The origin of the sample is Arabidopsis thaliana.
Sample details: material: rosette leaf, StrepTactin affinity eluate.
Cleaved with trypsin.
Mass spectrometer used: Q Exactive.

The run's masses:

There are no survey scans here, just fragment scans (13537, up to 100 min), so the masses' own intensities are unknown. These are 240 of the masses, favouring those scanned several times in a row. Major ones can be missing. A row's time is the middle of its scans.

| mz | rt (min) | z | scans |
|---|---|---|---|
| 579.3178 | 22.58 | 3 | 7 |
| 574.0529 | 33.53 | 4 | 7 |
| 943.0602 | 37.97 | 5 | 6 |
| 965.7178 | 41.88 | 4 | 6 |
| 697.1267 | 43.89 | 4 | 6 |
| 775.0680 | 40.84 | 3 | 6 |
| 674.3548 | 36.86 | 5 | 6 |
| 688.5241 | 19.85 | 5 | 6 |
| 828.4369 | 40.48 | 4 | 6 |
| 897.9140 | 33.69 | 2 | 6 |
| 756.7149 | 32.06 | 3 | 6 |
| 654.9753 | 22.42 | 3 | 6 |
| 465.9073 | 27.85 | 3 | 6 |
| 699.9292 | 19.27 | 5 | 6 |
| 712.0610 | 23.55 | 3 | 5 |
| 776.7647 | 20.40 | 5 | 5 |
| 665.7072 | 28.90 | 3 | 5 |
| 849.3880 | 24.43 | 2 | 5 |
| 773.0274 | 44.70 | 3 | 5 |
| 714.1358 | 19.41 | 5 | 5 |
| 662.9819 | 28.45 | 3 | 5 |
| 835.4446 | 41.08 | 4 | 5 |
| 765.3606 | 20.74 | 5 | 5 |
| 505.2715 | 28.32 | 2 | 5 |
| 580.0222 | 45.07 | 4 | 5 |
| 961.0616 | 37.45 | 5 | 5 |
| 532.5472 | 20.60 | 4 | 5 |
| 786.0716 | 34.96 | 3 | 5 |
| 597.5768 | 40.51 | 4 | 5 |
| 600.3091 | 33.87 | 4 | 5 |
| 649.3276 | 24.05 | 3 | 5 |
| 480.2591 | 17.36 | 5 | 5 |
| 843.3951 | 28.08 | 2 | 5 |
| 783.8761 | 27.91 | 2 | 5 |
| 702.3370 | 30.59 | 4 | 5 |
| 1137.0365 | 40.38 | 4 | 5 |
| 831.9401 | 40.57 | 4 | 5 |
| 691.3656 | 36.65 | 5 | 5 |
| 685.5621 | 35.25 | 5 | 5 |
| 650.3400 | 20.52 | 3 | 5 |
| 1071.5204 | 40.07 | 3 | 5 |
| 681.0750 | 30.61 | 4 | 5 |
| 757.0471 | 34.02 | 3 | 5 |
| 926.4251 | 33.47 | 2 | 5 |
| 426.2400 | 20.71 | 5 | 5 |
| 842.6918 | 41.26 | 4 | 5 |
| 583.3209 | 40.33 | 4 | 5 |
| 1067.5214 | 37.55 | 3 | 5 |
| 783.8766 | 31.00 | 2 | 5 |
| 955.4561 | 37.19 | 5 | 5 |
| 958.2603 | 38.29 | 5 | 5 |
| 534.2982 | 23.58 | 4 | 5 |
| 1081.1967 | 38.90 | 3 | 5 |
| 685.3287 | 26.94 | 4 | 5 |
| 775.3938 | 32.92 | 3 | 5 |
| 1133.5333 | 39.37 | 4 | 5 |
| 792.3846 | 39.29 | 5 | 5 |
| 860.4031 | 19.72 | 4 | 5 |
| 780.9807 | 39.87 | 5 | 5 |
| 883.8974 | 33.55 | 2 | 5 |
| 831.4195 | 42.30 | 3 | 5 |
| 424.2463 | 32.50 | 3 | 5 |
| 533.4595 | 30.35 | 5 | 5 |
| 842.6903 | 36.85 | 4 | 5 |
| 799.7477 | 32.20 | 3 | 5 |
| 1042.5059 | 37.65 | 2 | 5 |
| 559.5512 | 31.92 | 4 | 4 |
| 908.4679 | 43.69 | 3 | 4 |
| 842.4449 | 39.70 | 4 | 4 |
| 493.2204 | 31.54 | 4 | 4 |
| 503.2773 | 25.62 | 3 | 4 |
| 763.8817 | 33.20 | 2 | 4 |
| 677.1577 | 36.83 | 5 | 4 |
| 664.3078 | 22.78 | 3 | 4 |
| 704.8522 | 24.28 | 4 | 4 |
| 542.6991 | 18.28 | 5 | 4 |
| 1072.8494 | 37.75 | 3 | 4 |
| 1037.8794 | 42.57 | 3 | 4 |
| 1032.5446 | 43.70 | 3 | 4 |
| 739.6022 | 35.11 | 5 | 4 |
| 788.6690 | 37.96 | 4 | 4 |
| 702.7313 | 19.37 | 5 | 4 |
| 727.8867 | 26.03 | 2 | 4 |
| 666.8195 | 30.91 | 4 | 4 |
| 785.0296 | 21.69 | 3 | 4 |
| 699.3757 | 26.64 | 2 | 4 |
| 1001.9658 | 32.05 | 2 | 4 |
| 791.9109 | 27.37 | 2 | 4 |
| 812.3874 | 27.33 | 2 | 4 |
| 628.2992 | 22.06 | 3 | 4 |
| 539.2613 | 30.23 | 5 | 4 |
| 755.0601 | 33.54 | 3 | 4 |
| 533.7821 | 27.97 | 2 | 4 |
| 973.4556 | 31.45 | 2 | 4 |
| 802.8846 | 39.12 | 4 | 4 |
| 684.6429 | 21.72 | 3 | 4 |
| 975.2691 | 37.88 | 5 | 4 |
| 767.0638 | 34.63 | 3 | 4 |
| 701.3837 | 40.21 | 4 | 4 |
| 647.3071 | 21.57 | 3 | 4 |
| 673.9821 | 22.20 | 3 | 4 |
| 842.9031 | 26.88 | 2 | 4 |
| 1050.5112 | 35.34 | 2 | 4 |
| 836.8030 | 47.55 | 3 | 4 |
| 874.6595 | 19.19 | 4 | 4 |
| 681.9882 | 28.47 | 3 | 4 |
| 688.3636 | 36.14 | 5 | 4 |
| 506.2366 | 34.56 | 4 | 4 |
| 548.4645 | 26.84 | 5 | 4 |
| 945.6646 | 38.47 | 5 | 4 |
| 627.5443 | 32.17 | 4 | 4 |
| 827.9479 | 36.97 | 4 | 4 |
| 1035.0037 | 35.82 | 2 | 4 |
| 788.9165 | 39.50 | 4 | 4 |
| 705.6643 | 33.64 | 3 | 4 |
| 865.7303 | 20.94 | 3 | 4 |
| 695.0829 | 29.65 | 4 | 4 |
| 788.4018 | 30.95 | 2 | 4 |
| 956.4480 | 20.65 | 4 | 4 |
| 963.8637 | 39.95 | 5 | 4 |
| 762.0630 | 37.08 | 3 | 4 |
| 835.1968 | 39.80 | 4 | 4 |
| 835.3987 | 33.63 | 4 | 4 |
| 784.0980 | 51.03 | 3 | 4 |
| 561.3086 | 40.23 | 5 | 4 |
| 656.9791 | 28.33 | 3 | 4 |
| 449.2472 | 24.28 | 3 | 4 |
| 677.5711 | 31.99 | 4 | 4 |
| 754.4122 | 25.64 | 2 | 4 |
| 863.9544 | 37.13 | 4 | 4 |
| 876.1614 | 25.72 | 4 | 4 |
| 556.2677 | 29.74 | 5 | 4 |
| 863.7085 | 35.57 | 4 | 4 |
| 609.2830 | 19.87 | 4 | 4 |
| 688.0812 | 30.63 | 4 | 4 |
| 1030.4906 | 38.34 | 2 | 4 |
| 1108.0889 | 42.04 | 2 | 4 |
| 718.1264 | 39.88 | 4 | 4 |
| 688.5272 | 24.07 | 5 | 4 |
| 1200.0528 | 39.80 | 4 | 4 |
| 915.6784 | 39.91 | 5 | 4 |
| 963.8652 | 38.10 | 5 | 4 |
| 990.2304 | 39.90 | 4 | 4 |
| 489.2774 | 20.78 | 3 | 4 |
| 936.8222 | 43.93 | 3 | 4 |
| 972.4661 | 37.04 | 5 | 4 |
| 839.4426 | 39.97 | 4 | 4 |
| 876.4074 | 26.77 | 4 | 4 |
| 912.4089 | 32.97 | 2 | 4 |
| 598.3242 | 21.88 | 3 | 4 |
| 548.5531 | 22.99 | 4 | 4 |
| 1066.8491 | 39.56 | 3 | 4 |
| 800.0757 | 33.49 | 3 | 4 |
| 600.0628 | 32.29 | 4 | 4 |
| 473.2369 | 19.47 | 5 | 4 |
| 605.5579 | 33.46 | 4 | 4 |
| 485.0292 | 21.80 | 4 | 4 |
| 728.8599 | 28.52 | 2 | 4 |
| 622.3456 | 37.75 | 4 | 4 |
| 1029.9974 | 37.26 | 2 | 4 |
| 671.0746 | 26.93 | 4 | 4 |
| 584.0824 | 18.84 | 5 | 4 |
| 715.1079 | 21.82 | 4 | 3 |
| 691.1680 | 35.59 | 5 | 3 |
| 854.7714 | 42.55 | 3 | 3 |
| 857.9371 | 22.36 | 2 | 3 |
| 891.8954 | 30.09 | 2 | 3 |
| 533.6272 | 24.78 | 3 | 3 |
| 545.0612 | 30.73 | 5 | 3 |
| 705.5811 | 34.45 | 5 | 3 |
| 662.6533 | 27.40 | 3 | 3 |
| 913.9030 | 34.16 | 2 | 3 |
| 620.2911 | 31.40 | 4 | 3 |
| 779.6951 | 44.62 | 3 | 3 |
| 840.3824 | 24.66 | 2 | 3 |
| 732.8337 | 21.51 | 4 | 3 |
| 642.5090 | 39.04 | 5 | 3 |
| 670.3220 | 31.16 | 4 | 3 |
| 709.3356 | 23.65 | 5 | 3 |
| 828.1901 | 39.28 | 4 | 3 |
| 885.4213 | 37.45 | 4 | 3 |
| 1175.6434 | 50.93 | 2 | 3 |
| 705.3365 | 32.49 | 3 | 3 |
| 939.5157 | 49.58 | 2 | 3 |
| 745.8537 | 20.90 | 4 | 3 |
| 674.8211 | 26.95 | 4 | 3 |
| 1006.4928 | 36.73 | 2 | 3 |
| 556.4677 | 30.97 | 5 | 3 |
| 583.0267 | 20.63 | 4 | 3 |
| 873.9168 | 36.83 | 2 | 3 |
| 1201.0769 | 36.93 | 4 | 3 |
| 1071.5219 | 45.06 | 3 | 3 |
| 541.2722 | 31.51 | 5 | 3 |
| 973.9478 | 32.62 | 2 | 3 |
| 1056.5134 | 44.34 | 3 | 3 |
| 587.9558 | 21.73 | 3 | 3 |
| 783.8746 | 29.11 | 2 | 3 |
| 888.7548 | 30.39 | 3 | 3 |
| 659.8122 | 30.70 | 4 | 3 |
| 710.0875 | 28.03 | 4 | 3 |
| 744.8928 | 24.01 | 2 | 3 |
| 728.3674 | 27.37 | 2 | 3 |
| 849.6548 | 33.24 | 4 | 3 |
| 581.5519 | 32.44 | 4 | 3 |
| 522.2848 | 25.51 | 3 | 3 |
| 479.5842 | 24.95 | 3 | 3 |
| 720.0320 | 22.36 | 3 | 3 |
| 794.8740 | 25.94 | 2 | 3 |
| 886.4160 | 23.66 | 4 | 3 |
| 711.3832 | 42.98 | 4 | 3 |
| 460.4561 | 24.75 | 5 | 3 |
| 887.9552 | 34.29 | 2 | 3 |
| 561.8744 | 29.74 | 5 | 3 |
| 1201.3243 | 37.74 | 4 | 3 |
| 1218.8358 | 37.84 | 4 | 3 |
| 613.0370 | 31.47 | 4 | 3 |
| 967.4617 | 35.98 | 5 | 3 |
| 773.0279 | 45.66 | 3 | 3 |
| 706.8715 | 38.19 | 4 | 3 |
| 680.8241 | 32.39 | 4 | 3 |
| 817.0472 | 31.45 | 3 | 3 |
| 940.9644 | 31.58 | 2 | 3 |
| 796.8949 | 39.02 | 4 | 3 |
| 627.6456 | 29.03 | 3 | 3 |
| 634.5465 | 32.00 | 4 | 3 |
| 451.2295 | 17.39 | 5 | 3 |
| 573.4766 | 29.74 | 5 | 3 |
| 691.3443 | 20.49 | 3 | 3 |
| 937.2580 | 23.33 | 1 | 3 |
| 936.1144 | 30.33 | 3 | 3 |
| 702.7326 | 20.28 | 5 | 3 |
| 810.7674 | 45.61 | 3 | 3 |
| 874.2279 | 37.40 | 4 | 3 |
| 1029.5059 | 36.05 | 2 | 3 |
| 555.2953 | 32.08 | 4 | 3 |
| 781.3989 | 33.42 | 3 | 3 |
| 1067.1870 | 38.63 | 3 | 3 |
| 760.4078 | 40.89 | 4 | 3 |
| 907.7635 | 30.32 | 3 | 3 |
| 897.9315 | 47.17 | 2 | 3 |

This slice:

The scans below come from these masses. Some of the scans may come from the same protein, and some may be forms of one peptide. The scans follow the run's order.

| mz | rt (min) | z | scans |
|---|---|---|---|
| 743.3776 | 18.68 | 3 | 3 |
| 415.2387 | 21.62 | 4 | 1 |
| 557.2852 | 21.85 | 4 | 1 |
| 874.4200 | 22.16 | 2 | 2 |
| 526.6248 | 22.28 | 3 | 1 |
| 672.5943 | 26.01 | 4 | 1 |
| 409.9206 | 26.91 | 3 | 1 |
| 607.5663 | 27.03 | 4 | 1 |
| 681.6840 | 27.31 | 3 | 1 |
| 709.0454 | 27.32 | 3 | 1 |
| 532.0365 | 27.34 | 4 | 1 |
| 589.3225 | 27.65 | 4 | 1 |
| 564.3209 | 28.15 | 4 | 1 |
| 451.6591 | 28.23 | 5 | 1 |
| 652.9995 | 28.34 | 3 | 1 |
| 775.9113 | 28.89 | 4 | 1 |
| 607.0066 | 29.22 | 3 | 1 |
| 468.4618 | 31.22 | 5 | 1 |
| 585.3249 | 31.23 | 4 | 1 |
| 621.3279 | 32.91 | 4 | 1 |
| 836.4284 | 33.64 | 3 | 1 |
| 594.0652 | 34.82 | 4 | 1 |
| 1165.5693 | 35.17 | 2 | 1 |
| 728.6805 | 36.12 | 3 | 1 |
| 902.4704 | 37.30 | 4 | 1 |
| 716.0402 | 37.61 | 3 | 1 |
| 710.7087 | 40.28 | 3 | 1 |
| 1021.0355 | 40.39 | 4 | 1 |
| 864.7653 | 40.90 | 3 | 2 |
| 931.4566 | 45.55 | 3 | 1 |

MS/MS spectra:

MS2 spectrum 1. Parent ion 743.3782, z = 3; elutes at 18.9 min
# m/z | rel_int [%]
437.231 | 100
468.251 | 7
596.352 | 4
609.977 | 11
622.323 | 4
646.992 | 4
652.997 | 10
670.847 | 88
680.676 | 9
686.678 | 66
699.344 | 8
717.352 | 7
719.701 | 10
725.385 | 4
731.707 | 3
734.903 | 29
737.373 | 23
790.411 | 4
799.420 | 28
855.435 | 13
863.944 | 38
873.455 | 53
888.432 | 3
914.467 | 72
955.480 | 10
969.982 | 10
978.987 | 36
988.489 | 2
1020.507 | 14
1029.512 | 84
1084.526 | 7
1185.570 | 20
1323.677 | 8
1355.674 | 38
Explained peaks:
873.455,y8+
437.231,y8++
988.489,y9+
622.323,y12++
670.847,y13++
734.903,y14++
799.420,y15++
863.944,y16++
914.467,y17++
978.987,y18++
652.997,y18+++
1029.512,y19++
686.678,y19+++
719.701,y20+++
888.432,b8+
1355.674,b13+
1323.677,y13-NH3+
790.411,y15-H2O++
969.982,y18-H2O++
1020.507,y19-H2O++
737.373,precursor-H2O+++
Rank 1: AVTETEEKPAALDPSSEAARR [0.99]
From: Clustered mitochondria protein homolog (AT9943_LOCUS13402, A0A7G2EQQ3)

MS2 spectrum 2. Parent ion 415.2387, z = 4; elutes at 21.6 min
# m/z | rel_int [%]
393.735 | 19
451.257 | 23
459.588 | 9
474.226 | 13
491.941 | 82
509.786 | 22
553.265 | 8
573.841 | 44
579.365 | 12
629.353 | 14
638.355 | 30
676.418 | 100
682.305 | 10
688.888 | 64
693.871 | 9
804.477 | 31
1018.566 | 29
Explained peaks:
579.365,y4+
676.418,y5+
804.477,y6+
1018.566,y8+
509.786,y8++
573.841,y9++
638.355,y10++
688.888,y11++
459.588,y11+++
491.941,y12+++
629.353,y10-H2O++
Rank 1: ALPTEKDVQPKIYR [0.99]
From: Large ribosomal subunit protein eL20y (RPL18AB, P51418)

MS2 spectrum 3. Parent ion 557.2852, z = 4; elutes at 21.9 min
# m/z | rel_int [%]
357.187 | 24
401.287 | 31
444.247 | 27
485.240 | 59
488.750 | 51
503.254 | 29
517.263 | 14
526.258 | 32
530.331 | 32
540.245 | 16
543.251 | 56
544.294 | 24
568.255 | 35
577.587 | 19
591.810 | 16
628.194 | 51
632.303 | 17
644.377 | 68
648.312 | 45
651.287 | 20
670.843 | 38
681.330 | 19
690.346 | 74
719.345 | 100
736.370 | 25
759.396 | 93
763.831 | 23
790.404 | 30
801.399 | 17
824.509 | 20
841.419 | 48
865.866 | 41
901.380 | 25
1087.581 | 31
Explained peaks:
401.287,y3+
530.331,y4+
644.377,y5+
759.396,y6+
444.247,y7++
1087.581,y9+
544.294,y9++
690.346,y11++
503.254,y12+++
357.187,b3+
485.240,b4+
648.312,b5+
719.345,b6+
488.750,b8++
681.330,y11-H2O++
Rank 1: RAEQYAKEYAEKDNELIR [0.99]
From: Large ribosomal subunit protein uL30x (RPL7C, P60039)

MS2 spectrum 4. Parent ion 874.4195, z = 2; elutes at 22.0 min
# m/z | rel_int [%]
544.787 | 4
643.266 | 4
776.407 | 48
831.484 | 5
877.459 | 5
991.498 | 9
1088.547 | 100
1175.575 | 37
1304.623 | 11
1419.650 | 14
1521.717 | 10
Explained peaks:
776.407,y7+
877.459,y8+
991.498,y9+
1088.547,y10+
1175.575,y11+
1304.623,y12+
1419.650,y13+
643.266,b6-NH3+
Rank 1: LNTDESPNTPGQYGVR [0.90]
From: Thioredoxin M2, chloroplastic (TRXM2, Q9SEU8)

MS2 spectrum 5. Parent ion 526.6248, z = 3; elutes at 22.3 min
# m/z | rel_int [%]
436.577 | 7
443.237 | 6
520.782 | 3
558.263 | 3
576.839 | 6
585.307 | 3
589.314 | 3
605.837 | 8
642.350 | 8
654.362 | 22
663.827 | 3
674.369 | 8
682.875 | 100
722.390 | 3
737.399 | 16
Explained peaks:
520.782,y10++
605.837,y12++
654.362,y13++
436.577,y13+++
682.875,y14++
674.369,y14-NH3++
Rank 1: NVGPGLNADRAAGIPR [0.90]
From: Non-specific lipid-transfer protein 7 (LTP7, Q9ZUK6)

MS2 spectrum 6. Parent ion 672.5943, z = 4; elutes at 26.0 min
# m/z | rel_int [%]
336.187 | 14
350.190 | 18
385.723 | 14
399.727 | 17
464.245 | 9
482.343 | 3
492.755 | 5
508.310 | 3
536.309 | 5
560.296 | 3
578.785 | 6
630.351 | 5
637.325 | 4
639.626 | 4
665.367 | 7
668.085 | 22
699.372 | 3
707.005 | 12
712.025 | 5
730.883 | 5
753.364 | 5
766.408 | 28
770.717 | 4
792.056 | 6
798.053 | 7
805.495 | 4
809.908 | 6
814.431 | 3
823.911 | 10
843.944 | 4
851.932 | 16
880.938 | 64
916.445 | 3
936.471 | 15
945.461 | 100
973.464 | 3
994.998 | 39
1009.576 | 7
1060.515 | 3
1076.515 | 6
Explained peaks:
630.351,y5+
730.883,y12++
766.408,y13++
823.911,y14++
880.938,y16++
945.461,y17++
994.998,y18++
1076.515,y19++
536.309,b4+
699.372,b5+
350.190,b5++
399.727,b6++
464.245,b7++
492.755,b8++
578.785,b10++
936.471,y17-H2O++
508.310,a4+
668.085,precursor-H2O++++
Rank 1: KRNHYVEGGDAGNRENFINELVR [0.90]
From: Large ribosomal subunit protein uL30x (RPL7C, P60039) (or a close relative)

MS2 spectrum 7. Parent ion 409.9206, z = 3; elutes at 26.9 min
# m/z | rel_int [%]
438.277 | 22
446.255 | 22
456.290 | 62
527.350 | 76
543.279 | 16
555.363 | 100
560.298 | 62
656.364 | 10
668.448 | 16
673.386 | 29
Explained peaks:
446.255,y4+
560.298,y5+
673.386,y6+
456.290,b4+
555.363,b5+
668.448,b6+
543.279,y5-NH3+
656.364,y6-NH3+
438.277,b4-H2O+
Rank 1: VRISVLNDALK [0.90]
From: Small ribosomal subunit protein uS8z/uS8w (RPS15AA, P42798)

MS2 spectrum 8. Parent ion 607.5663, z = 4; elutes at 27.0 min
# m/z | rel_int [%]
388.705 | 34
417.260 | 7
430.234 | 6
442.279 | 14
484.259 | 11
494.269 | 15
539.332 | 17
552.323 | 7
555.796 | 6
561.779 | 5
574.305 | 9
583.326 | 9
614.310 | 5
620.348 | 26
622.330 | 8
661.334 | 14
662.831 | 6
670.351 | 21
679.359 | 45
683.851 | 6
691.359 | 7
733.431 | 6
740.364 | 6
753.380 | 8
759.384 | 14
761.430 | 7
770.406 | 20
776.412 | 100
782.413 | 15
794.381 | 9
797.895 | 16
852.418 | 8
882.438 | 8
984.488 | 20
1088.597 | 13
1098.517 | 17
Explained peaks:
494.269,y4+
622.330,y5+
679.359,y6+
776.412,y7+
388.705,y7++
552.323,b4+
670.351,b11++
759.384,y7-NH3+
661.334,b11-H2O++
Rank 1: IKFYKLNTDESPNTPGQYGVR [0.90]
From: Thioredoxin M2, chloroplastic (TRXM2, Q9SEU8)

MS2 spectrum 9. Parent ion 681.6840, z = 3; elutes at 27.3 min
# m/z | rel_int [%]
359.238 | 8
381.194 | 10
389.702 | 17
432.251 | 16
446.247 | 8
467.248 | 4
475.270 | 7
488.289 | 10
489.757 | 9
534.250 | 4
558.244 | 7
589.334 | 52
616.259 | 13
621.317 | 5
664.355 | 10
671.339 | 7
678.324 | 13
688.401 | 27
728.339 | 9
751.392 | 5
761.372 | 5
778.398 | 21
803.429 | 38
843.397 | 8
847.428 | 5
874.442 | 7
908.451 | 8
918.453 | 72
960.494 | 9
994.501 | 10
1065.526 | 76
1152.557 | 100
Explained peaks:
359.238,y3+
488.289,y4+
589.334,y5+
688.401,y6+
803.429,y7+
918.453,y8+
1065.526,y9+
1152.557,y10+
908.451,y16++
664.355,b6+
778.398,b7+
389.702,b7++
446.247,b8++
489.757,b9++
678.324,b12++
761.372,b7-NH3+
381.194,b7-NH3++
Rank 1: NIKHNGNISFDDVTEIAR [0.99]
From: Large ribosomal subunit protein uL11z (RPL12A, P50883) (or a close relative)

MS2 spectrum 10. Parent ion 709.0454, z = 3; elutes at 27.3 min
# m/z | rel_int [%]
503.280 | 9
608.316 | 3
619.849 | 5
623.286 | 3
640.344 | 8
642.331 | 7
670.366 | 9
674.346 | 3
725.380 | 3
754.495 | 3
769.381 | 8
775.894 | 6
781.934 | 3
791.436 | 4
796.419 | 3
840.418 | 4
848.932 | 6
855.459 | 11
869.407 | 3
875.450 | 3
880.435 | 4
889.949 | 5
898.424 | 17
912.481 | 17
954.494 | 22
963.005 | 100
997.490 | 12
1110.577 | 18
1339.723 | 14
Explained peaks:
503.280,y5+
640.344,y6+
769.381,y7+
898.424,y8+
997.490,y9+
1110.577,y10+
619.849,y11++
1339.723,y12+
670.366,y12++
855.459,y15++
912.481,y16++
963.005,y17++
840.418,b15++
781.934,y14-H2O++
954.494,y17-NH3++
Rank 1: TVTNEQLTKLVEEHGAVEK [0.99]
From: Clustered mitochondria protein homolog (AT9943_LOCUS13402, A0A7G2EQQ3)

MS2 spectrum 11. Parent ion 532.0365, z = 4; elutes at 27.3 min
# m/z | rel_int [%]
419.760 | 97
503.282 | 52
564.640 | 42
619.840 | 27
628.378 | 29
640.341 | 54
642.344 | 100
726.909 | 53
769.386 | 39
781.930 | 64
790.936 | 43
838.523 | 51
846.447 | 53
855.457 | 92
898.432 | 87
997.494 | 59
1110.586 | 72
The same neutral mass as scan 10, in a different charge state and at about the same time. Shared peaks include that scan's y5+, y6+, y7+, y8+, y9+, y10+, y11++ and y15++.
Explained peaks:
503.282,y5+
640.341,y6+
769.386,y7+
898.432,y8+
997.494,y9+
1110.586,y10+
619.840,y11++
726.909,y13++
790.936,y14++
855.457,y15++
642.344,y17+++
781.930,y14-H2O++
846.447,y15-H2O++
Rank 1: TVTNEQLTKLVEEHGAVEK [0.99]
From: Clustered mitochondria protein homolog (AT9943_LOCUS13402, A0A7G2EQQ3)

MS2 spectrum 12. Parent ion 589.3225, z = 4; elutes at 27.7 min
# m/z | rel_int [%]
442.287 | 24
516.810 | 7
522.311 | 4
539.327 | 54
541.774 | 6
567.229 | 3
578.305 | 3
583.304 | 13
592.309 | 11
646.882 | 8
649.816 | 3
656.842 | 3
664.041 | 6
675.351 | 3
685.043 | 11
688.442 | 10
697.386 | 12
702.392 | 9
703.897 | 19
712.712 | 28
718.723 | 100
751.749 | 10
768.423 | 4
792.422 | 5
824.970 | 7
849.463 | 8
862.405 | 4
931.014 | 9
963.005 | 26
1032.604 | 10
Explained peaks:
688.442,y7+
1032.604,y10+
516.810,y10++
646.882,y12++
703.897,y13++
768.423,y14++
824.970,y15++
963.005,y17++
685.043,y18+++
718.723,y19+++
751.749,y20+++
931.014,y17-CH4SO++
Rank 1: TVTKEM(+15.99)LENLFSEKGKVVSAK [0.99]
From: Clustered mitochondria protein homolog (AT9943_LOCUS13402, A0A7G2EQQ3)

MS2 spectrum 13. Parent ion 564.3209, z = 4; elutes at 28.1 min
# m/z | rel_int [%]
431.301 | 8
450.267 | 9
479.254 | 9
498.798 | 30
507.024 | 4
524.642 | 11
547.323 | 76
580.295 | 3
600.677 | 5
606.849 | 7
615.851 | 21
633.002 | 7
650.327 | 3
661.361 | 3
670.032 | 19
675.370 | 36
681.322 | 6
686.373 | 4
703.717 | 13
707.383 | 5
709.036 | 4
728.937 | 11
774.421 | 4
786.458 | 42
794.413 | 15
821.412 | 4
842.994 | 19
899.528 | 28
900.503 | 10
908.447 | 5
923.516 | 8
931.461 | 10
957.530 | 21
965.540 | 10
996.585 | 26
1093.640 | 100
Explained peaks:
899.528,y7+
450.267,y7++
996.585,y8+
498.798,y8++
1093.640,y9+
547.323,y9++
615.851,y10++
728.937,y12++
786.458,y13++
524.642,y13+++
842.994,y14++
900.503,y15++
600.677,y15+++
957.530,y16++
606.849,y10-H2O++
Rank 1: VLQNDIDLLHPPPELEKRK [0.99]
From: Small ribosomal subunit protein eS27w (RPS27D, Q8L953)

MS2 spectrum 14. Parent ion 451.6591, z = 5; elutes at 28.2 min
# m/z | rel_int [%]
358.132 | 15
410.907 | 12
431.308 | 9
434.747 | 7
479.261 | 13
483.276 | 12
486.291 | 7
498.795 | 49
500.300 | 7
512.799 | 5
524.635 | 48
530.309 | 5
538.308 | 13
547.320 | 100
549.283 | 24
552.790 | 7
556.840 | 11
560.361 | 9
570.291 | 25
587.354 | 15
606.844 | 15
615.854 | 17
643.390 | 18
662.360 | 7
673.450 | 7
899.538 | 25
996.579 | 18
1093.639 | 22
Same neutral mass as scan 13, in a different charge state and at about the same time. The peaks in common include that scan's y7+, y8+, y8++, y9+, y9++, y10++ and y13+++.
Explained peaks:
431.308,y3+
560.361,y4+
899.538,y7+
996.579,y8+
498.795,y8++
1093.639,y9+
547.320,y9++
615.854,y10++
410.907,y10+++
486.291,y12+++
524.635,y13+++
570.291,b5+
538.308,y9-H2O++
606.844,y10-H2O++
479.261,internal-DLLH
Rank 1: VLQNDIDLLHPPPELEKRK [0.99]
From: Small ribosomal subunit protein eS27w (RPS27D, Q8L953)

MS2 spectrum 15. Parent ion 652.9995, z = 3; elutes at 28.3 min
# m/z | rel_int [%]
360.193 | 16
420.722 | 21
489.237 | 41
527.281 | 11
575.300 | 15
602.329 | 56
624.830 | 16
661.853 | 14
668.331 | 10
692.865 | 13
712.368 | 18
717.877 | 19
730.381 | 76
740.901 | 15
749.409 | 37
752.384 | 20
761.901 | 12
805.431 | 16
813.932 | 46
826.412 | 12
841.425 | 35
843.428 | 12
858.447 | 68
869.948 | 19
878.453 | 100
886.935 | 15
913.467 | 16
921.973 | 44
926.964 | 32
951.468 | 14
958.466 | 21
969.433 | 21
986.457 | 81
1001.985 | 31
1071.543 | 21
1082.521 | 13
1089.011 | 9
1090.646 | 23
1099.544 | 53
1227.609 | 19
Explained peaks:
360.193,y3+
489.237,y4+
602.329,y5+
730.381,y6+
858.447,y7+
692.865,y12++
749.409,y13++
813.932,y14++
878.453,y15++
921.973,y16++
986.457,b9+
1099.544,b10+
1227.609,b11+
712.368,y6-H2O+
841.425,y7-NH3+
420.722,y7-H2O++
740.901,y13-NH3++
805.431,y14-NH3++
869.948,y15-NH3++
913.467,y16-NH3++
969.433,b9-NH3+
1082.521,b10-NH3+
1071.543,a10+
Rank 1: NSEELREGAIQQLENAR [0.99]
From: ATP synthase subunit b, chloroplastic (atpF, P56759)

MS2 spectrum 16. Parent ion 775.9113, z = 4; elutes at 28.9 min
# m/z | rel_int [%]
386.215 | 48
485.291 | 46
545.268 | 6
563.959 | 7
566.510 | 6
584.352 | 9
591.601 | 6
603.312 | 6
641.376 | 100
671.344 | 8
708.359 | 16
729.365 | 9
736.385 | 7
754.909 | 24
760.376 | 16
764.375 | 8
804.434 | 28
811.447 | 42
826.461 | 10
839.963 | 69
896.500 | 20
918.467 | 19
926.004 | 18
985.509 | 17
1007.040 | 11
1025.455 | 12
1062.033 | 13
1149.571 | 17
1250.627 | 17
Explained peaks:
386.215,y3+
485.291,y4+
584.352,y5+
641.376,y6+
804.434,y7+
918.467,y8+
545.268,y10++
839.963,b16++
896.500,b17++
1250.627,b24-NH3++
Rank 1: AVPKELSSTTPNRSPLIGYGNNYGVVPNR [0.90]
From: HnRNP-like protein (At4g26650, Q9SU99)

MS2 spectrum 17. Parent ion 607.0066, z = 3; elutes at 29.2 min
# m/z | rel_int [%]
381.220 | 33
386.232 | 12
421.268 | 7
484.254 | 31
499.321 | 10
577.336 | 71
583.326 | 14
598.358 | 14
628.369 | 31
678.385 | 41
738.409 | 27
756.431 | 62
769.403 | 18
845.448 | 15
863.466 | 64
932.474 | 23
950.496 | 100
Explained peaks:
577.336,y5+
678.385,y6+
863.466,y8+
950.496,y9+
583.326,y16+++
499.321,b5+
628.369,b6+
756.431,b7+
845.448,y8-H2O+
Rank 1: ASKVLEQLSGQTPVFSK [0.99]
From: Large ribosomal subunit protein uL5z (RPL11A, P42795) (or a close relative)

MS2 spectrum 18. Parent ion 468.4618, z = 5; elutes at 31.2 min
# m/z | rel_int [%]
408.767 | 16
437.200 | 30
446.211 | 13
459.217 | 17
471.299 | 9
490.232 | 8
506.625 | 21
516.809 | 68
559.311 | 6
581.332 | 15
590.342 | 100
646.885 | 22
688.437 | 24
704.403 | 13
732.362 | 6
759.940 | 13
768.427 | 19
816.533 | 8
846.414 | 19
Compared with scan 12, the neutral mass is about 15.99 Da lighter. Shared peaks include scan 12's y7+, y10++, y12++ and y14++.
Explained peaks:
688.437,y7+
816.533,y8+
408.767,y8++
516.809,y10++
590.342,y11++
646.885,y12++
768.427,y14++
559.311,b5+
581.332,y11-H2O++
490.232,internal-TKEM
Rank 1: TVTKEMLENLFSEKGKVVSAK [0.90]
From: Clustered mitochondria protein homolog (AT9943_LOCUS13402, A0A7G2EQQ3)

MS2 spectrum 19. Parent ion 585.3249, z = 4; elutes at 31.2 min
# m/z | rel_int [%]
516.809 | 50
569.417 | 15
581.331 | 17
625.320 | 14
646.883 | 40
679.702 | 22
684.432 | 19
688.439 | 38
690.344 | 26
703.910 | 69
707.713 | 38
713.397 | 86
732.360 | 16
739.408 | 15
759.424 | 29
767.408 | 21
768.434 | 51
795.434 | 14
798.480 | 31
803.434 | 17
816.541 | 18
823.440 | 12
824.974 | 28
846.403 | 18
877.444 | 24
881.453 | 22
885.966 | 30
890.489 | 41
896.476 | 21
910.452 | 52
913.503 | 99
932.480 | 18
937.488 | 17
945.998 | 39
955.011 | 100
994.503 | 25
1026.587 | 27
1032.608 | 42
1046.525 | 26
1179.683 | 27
Same neutral mass as scan 18, in a different charge state and at about the same time. Recurring here: that scan's y7+, y8+, y10++, y12++ and y14++.
Explained peaks:
688.439,y7+
816.541,y8+
1032.608,y10+
516.809,y10++
1179.683,y11+
646.883,y12++
703.910,y13++
768.434,y14++
824.974,y15++
890.489,y16++
955.011,y17++
679.702,y18+++
713.397,y19+++
690.344,b6+
803.434,b7+
932.480,b8+
1046.525,b9+
707.713,b19+++
581.331,y11-H2O++
759.424,y14-H2O++
945.998,y17-H2O++
Rank 1: TVTKEMLENLFSEKGKVVSAK [0.99]
From: Clustered mitochondria protein homolog (AT9943_LOCUS13402, A0A7G2EQQ3)

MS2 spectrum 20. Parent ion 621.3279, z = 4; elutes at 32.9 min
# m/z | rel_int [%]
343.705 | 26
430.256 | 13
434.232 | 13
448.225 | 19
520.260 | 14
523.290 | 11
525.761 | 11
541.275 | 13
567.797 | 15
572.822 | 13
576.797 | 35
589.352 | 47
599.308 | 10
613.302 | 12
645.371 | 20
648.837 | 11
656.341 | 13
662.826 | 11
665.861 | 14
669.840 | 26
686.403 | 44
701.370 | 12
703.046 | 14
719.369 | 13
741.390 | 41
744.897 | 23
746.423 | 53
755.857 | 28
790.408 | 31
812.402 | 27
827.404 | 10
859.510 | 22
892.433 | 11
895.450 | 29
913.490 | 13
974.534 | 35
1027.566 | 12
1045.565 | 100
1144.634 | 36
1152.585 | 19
Explained peaks:
645.371,y6+
746.423,y7+
859.510,y8+
430.256,y8++
974.534,y9+
1045.565,y10+
523.290,y10++
1144.634,y11+
572.822,y11++
665.861,y12++
701.370,y13++
744.897,y14++
703.046,y19+++
741.390,y20+++
790.408,y21+++
895.450,b7+
448.225,b7++
541.275,b9++
1152.585,b10+
576.797,b10++
669.840,b11++
719.369,b12++
812.402,b14++
1027.566,y10-H2O+
567.797,b10-H2O++
Rank 1: LFDERPHVSAWVADITSRPSAK [0.99]
From: Glutathione S-transferase F7 (GSTF7, Q9SRY5)

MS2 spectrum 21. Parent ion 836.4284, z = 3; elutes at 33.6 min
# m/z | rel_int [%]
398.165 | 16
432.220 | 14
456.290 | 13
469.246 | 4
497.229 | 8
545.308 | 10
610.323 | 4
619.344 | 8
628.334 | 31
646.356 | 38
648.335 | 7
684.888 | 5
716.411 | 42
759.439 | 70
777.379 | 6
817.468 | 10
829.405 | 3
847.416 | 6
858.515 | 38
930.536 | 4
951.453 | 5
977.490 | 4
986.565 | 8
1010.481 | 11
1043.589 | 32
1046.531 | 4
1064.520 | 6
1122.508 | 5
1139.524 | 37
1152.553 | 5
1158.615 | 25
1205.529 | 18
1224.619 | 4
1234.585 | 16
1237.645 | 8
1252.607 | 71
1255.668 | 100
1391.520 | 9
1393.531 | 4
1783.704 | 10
Explained peaks:
432.220,y4+
545.308,y5+
646.356,y6+
759.439,y7+
858.515,y8+
986.565,y9+
1043.589,y10+
1158.615,y11+
1255.668,y12+
628.334,y12++
684.888,y13++
847.416,b8+
1010.481,b9+
1139.524,b10+
1252.607,b11+
1237.645,y12-H2O+
829.405,b8-H2O+
497.229,b9-NH3++
1122.508,b10-NH3+
1234.585,b11-H2O+
1224.619,a11+
610.323,internal-PDGQVI
Rank 1: TSSSIEKNYELPDGQVITIGAER [0.99]
From: Actin-8 (ACT8, Q96293) (or a close relative)

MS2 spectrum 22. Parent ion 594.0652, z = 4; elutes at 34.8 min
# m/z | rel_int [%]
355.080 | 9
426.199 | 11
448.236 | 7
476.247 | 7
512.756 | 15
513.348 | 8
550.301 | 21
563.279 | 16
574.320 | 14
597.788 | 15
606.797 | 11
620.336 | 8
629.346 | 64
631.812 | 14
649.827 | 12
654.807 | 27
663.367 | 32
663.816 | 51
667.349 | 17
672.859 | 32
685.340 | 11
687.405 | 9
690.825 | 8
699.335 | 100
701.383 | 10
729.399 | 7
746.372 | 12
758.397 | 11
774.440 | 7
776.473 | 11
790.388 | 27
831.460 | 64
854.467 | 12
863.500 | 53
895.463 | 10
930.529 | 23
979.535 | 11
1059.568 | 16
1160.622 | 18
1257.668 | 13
Explained peaks:
550.301,y5+
776.473,y7+
863.500,y8+
701.383,b6+
758.397,b7+
895.463,b8+
448.236,b8++
512.756,b9++
563.279,b10++
606.797,b11++
663.816,b12++
699.335,b13++
831.460,b8-CH4SO+
597.788,b11-H2O++
654.807,b12-H2O++
690.825,b13-NH3++
790.388,b15-H2O++
Rank 1: ARIM(+15.99)NVGHETSNALSLINAFAK [0.99]
From: Ripening-related protein-like (Q8L8T0)

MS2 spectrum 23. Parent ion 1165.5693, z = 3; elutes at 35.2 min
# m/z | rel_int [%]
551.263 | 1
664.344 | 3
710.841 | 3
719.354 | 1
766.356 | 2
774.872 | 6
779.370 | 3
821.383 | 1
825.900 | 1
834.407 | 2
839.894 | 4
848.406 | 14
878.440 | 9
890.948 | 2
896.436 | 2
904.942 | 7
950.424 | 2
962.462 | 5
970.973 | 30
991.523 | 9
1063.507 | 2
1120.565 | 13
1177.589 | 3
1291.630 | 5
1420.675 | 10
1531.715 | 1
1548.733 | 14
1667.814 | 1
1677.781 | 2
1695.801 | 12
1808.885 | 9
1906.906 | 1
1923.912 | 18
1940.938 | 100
Explained peaks:
1667.814,y13+
834.407,y13++
821.383,b15++
1940.938,b17+
970.973,b17++
825.900,y13-NH3++
1923.912,b17-NH3+
962.462,b17-NH3++
Rank 1: LNNRSLM(+15.99)AVSSMFSSWIPKC(+57.02)LIK(+42.01)C(+57.02)FC(+57.02)ISS [0.20]; or LNNRSLM(+15.99)AVSSMFSSWIPK(+42.01)C(+57.02)LIKC(+57.02)FC(+57.02)ISS [0.20]; or LNNRSLMAVSSM(+15.99)FSSWIPK(+42.01)C(+57.02)LIKC(+57.02)FC(+57.02)ISS [0.20]
From: MIRO-related GTP-ase 3 (MIRO3, A0A1I9LR36), if the peptide is right

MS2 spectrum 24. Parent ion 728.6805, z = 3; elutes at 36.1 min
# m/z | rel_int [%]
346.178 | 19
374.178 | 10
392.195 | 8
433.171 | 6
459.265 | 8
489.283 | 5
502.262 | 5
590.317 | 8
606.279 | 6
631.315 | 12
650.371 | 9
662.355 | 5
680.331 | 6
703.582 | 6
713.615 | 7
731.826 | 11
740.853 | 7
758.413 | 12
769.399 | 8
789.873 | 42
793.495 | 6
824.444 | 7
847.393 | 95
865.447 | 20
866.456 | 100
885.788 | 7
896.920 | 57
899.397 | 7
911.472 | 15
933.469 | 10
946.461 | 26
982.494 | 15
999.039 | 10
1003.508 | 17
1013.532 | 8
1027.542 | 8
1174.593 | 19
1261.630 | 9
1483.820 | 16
Explained peaks:
346.178,y3+
459.265,y4+
769.399,y6+
866.456,y7+
1003.508,y8+
502.262,y8++
1174.593,y10+
1261.630,y11+
631.315,y11++
789.873,y13++
847.393,y14++
896.920,y15++
946.461,y16++
606.279,b5+
731.826,y12-NH3++
374.178,b3-H2O+
433.171,internal-DVW(+31.99)
Rank 1: EYVVDVW(+31.99)SGNHPFYLGNR [0.90]
From: Large ribosomal subunit protein bL31c (RPL31, Q9FWS4)

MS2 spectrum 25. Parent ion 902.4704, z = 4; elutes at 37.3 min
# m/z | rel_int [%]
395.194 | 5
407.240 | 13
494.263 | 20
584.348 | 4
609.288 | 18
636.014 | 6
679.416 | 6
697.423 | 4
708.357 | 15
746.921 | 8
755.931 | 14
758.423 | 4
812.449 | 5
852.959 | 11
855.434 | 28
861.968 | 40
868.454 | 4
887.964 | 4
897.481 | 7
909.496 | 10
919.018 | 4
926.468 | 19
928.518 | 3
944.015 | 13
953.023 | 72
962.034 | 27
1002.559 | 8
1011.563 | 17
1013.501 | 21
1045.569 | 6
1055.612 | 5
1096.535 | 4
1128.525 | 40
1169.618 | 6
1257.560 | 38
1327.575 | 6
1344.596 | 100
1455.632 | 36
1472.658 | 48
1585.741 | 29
Explained peaks:
494.263,y4+
609.288,y5+
708.357,y6+
855.434,y7+
926.468,y8+
1013.501,y9+
1128.525,y10+
1257.560,y11+
1344.596,y12+
1472.658,y13+
1585.741,y14+
584.348,b5+
697.423,b6+
1055.612,b9+
755.931,b14++
861.968,b16++
962.034,b18++
1011.563,b19++
1327.575,y12-NH3+
1455.632,y13-NH3+
679.416,b6-H2O+
909.496,b8-H2O+
746.921,b14-H2O++
852.959,b16-H2O++
953.023,b18-H2O++
1002.559,b19-H2O++
Rank 1: EIKVNITEKPIASSPDLSVLQSEDSAFVDSPYK [0.99]
From: Clustered mitochondria protein homolog (AT9943_LOCUS13402, A0A7G2EQQ3)

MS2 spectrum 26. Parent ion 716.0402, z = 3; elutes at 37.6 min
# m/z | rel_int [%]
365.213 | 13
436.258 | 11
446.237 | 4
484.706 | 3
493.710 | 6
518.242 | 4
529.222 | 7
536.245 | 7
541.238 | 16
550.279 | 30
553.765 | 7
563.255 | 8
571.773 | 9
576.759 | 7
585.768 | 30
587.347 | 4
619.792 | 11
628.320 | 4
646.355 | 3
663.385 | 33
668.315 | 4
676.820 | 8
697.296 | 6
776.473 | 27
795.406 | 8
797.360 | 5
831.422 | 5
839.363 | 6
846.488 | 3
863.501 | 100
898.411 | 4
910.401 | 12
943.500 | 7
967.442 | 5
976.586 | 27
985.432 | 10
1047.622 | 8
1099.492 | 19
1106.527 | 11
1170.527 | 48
Relative to scan 22, the neutral mass is about 227.13 Da lighter. Shared peaks include scan 22's y7+ and y8+. Shifted by that mass, divided by the ion's charge: that scan's b8+ to 668.315 (b6+ here), b13++ to 585.768 (b11++ here).
Explained peaks:
365.213,y3+
436.258,y4+
663.385,y6+
776.473,y7+
863.501,y8+
976.586,y9+
1047.622,y10+
943.500,y18++
668.315,b6+
797.360,b7+
898.411,b8+
985.432,b9+
1099.492,b10+
1170.527,b11+
585.768,b11++
646.355,y6-NH3+
846.488,y8-NH3+
967.442,b9-H2O+
484.706,b9-NH3++
541.238,b10-H2O++
1106.527,b11-CH4SO+
576.759,b11-H2O++
676.820,b13-H2O++
Rank 1: IM(+15.99)NVGHETSNALSLINAFAK [0.99]
From: Ripening-related protein-like (Q8L8T0)

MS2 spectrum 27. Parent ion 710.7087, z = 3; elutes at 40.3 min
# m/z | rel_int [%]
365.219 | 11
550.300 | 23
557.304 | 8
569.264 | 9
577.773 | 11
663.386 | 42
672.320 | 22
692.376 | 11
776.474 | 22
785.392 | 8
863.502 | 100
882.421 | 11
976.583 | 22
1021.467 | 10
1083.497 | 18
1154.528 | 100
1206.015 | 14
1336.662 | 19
Against scan 26, this peptide measures about 15.99 Da lighter. The peaks in common include that scan's y3+, y6+, y7+, y8+ and y9+. Moved by the same mass, divided by the ion's charge: scan 26's b8+ to 882.421, b10+ to 1083.497, b11+ to 1154.528, b11++ to 577.773.
Explained peaks:
365.219,y3+
550.300,y5+
663.386,y6+
776.474,y7+
863.502,y8+
976.583,y9+
882.421,b8+
1083.497,b10+
1154.528,b11+
577.773,b11++
569.264,b11-NH3++
Rank 1: IMNVGHETSNALSLINAFAK [0.90]
From: Ripening-related protein-like (Q8L8T0)

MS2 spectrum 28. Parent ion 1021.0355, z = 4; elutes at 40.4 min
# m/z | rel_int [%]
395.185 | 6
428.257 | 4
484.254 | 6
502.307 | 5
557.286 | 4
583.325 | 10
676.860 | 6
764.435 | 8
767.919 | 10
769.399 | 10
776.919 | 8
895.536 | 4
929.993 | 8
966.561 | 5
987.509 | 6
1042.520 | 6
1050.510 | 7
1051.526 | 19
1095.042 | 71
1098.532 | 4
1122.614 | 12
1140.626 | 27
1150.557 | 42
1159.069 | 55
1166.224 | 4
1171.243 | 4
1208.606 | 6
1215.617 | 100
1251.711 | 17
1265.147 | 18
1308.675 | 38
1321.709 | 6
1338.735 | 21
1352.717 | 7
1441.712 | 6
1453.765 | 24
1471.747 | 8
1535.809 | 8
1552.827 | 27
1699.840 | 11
Explained peaks:
502.307,y5+
764.435,y7+
1251.711,y11+
1338.735,y12+
1453.765,y13+
1051.526,y19++
1095.042,y20++
1159.069,y21++
1215.617,y22++
1308.675,y24++
428.257,b4+
557.286,b5+
895.536,b8+
966.561,b9+
1140.626,b11+
1352.717,b13+
676.860,b13++
1552.827,b15+
776.919,b15++
1265.147,b24++
1321.709,y12-NH3+
1042.520,y19-H2O++
1150.557,y21-NH3++
1122.614,b11-H2O+
1535.809,b15-NH3+
767.919,b15-H2O++
Rank 1: VNITEKPIASSPDLSVLQSEDSAFVDSPYKVYVGNLAK [0.90]
From: Clustered mitochondria protein homolog (AT9943_LOCUS13402, A0A7G2EQQ3)

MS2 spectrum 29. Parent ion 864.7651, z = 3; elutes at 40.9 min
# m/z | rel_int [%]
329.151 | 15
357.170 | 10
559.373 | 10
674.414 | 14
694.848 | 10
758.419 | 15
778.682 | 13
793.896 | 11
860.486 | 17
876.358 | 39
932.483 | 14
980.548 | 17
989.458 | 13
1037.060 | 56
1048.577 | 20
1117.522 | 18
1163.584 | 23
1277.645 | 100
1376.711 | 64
Explained peaks:
559.373,y5+
674.414,y6+
860.486,y7+
1048.577,y9+
1163.584,y10+
1277.645,y11+
1376.711,y12+
329.151,b3+
876.358,b8+
989.458,b9+
1117.522,b10+
793.896,y14-NH3++
Rank 1: EAQETTTDIQVVNDSTWDSLVLK [0.99]
From: Thioredoxin M2, chloroplastic (TRXM2, Q9SEU8)

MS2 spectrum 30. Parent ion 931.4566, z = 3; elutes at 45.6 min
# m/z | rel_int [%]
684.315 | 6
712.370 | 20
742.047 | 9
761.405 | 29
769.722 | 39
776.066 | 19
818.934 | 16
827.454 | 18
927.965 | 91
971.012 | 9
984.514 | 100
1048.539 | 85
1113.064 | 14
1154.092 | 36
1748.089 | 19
Explained peaks:
927.965,b17++
984.514,b18++
1048.539,b19++
1113.064,b20++
Rank 1: FRENHK(+42.01)DAILGNVSSGSLQEFGC(+57.02)GK [0.55]; or (+42.01)-FRENHKDAILGNVSSGSLQEFGC(+57.02)GK [0.05]
From: Alpha-(1,4)-fucosyltransferase (FUT13, Q9C8W3), if the peptide is right

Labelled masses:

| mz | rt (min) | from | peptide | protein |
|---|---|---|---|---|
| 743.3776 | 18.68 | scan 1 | AVTETEEKPAALDPSSEAARR | Clustered mitochondria protein homolog (A0A7G2EQQ3) |
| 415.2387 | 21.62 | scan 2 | ALPTEKDVQPKIYR | RPL18AB |
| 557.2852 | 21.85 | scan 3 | RAEQYAKEYAEKDNELIR | RPL7C |
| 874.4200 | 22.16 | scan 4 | LNTDESPNTPGQYGVR | TRXM2 |
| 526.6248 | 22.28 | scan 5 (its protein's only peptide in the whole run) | NVGPGLNADRAAGIPR | LTP7 (rests on one peptide) |
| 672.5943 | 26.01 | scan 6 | KRNHYVEGGDAGNRENFINELVR | RPL7C (or a close relative) |
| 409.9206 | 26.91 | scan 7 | VRISVLNDALK | RPS15AA |
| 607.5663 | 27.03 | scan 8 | IKFYKLNTDESPNTPGQYGVR | TRXM2 |
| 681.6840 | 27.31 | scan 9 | NIKHNGNISFDDVTEIAR | RPL12A (or a close relative) |
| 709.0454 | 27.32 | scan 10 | TVTNEQLTKLVEEHGAVEK | Clustered mitochondria protein homolog (A0A7G2EQQ3) |
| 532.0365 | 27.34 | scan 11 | TVTNEQLTKLVEEHGAVEK | Clustered mitochondria protein homolog (A0A7G2EQQ3) |
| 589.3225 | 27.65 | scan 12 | TVTKEM(+15.99)LENLFSEKGKVVSAK | Clustered mitochondria protein homolog (A0A7G2EQQ3) |
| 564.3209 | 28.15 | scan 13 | VLQNDIDLLHPPPELEKRK | RPS27D |
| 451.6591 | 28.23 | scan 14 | VLQNDIDLLHPPPELEKRK | RPS27D |
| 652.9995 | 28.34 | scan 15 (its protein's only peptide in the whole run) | NSEELREGAIQQLENAR | atpF (rests on one peptide) |
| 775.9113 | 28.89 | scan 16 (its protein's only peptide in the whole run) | AVPKELSSTTPNRSPLIGYGNNYGVVPNR | HnRNP-like protein (Q9SU99) (rests on one peptide) |
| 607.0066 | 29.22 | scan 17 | ASKVLEQLSGQTPVFSK | RPL11A (or a close relative) |
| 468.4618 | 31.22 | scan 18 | TVTKEMLENLFSEKGKVVSAK | Clustered mitochondria protein homolog (A0A7G2EQQ3) |
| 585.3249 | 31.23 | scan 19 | TVTKEMLENLFSEKGKVVSAK | Clustered mitochondria protein homolog (A0A7G2EQQ3) |
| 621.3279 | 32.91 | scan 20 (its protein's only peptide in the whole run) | LFDERPHVSAWVADITSRPSAK | GSTF7 (rests on one peptide) |
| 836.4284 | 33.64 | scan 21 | TSSSIEKNYELPDGQVITIGAER | ACT8 (or a close relative) |
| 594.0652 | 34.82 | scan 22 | ARIM(+15.99)NVGHETSNALSLINAFAK | Ripening-related protein-like (Q8L8T0) |
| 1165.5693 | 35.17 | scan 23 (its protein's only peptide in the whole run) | LNNRSLM(+15.99)AVSSMFSSWIPKC(+57.02)LIK(+42.01)C(+57.02)FC(+57.02)ISS (only a guess) | MIRO3, if the peptide is right (rests on one peptide) |
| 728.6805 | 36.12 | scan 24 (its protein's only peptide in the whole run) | EYVVDVW(+31.99)SGNHPFYLGNR | RPL31 (rests on one peptide) |
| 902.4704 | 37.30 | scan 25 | EIKVNITEKPIASSPDLSVLQSEDSAFVDSPYK | Clustered mitochondria protein homolog (A0A7G2EQQ3) |
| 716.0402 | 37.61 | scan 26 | IM(+15.99)NVGHETSNALSLINAFAK | Ripening-related protein-like (Q8L8T0) |
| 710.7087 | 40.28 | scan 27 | IMNVGHETSNALSLINAFAK | Ripening-related protein-like (Q8L8T0) |
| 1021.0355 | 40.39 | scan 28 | VNITEKPIASSPDLSVLQSEDSAFVDSPYKVYVGNLAK | Clustered mitochondria protein homolog (A0A7G2EQQ3) |
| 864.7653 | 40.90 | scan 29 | EAQETTTDIQVVNDSTWDSLVLK | TRXM2 |
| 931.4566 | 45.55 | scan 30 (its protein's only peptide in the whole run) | FRENHK(+42.01)DAILGNVSSGSLQEFGC(+57.02)GK (uncertain) | FUT13, if the peptide is right (rests on one peptide) |

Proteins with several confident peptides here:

- Scans 1, 10, 11, 12, 18, 19, 25 and 28: 5 peptides of Clustered mitochondria protein homolog (AT9943_LOCUS13402, A0A7G2EQQ3). These scans cover residues 1438-1458, 1467-1485 and 1527-1588 of its 1634 residues.
- Scans 3 and 6: 2 peptides of Large ribosomal subunit protein uL30x (RPL7C, P60039). These scans cover residues 47-64 and 217-239 of its 242 residues. 1 of the peptides could also come from a close relative.
- Scans 4, 8 and 29: 3 peptides of Thioredoxin M2, chloroplastic (TRXM2, Q9SEU8). These scans cover residues 74-96 and 131-151 of its 186 residues.
- Scans 22, 26 and 27: 2 peptides of Ripening-related protein-like (Q8L8T0). These scans cover residues 179-200 of its 202 residues.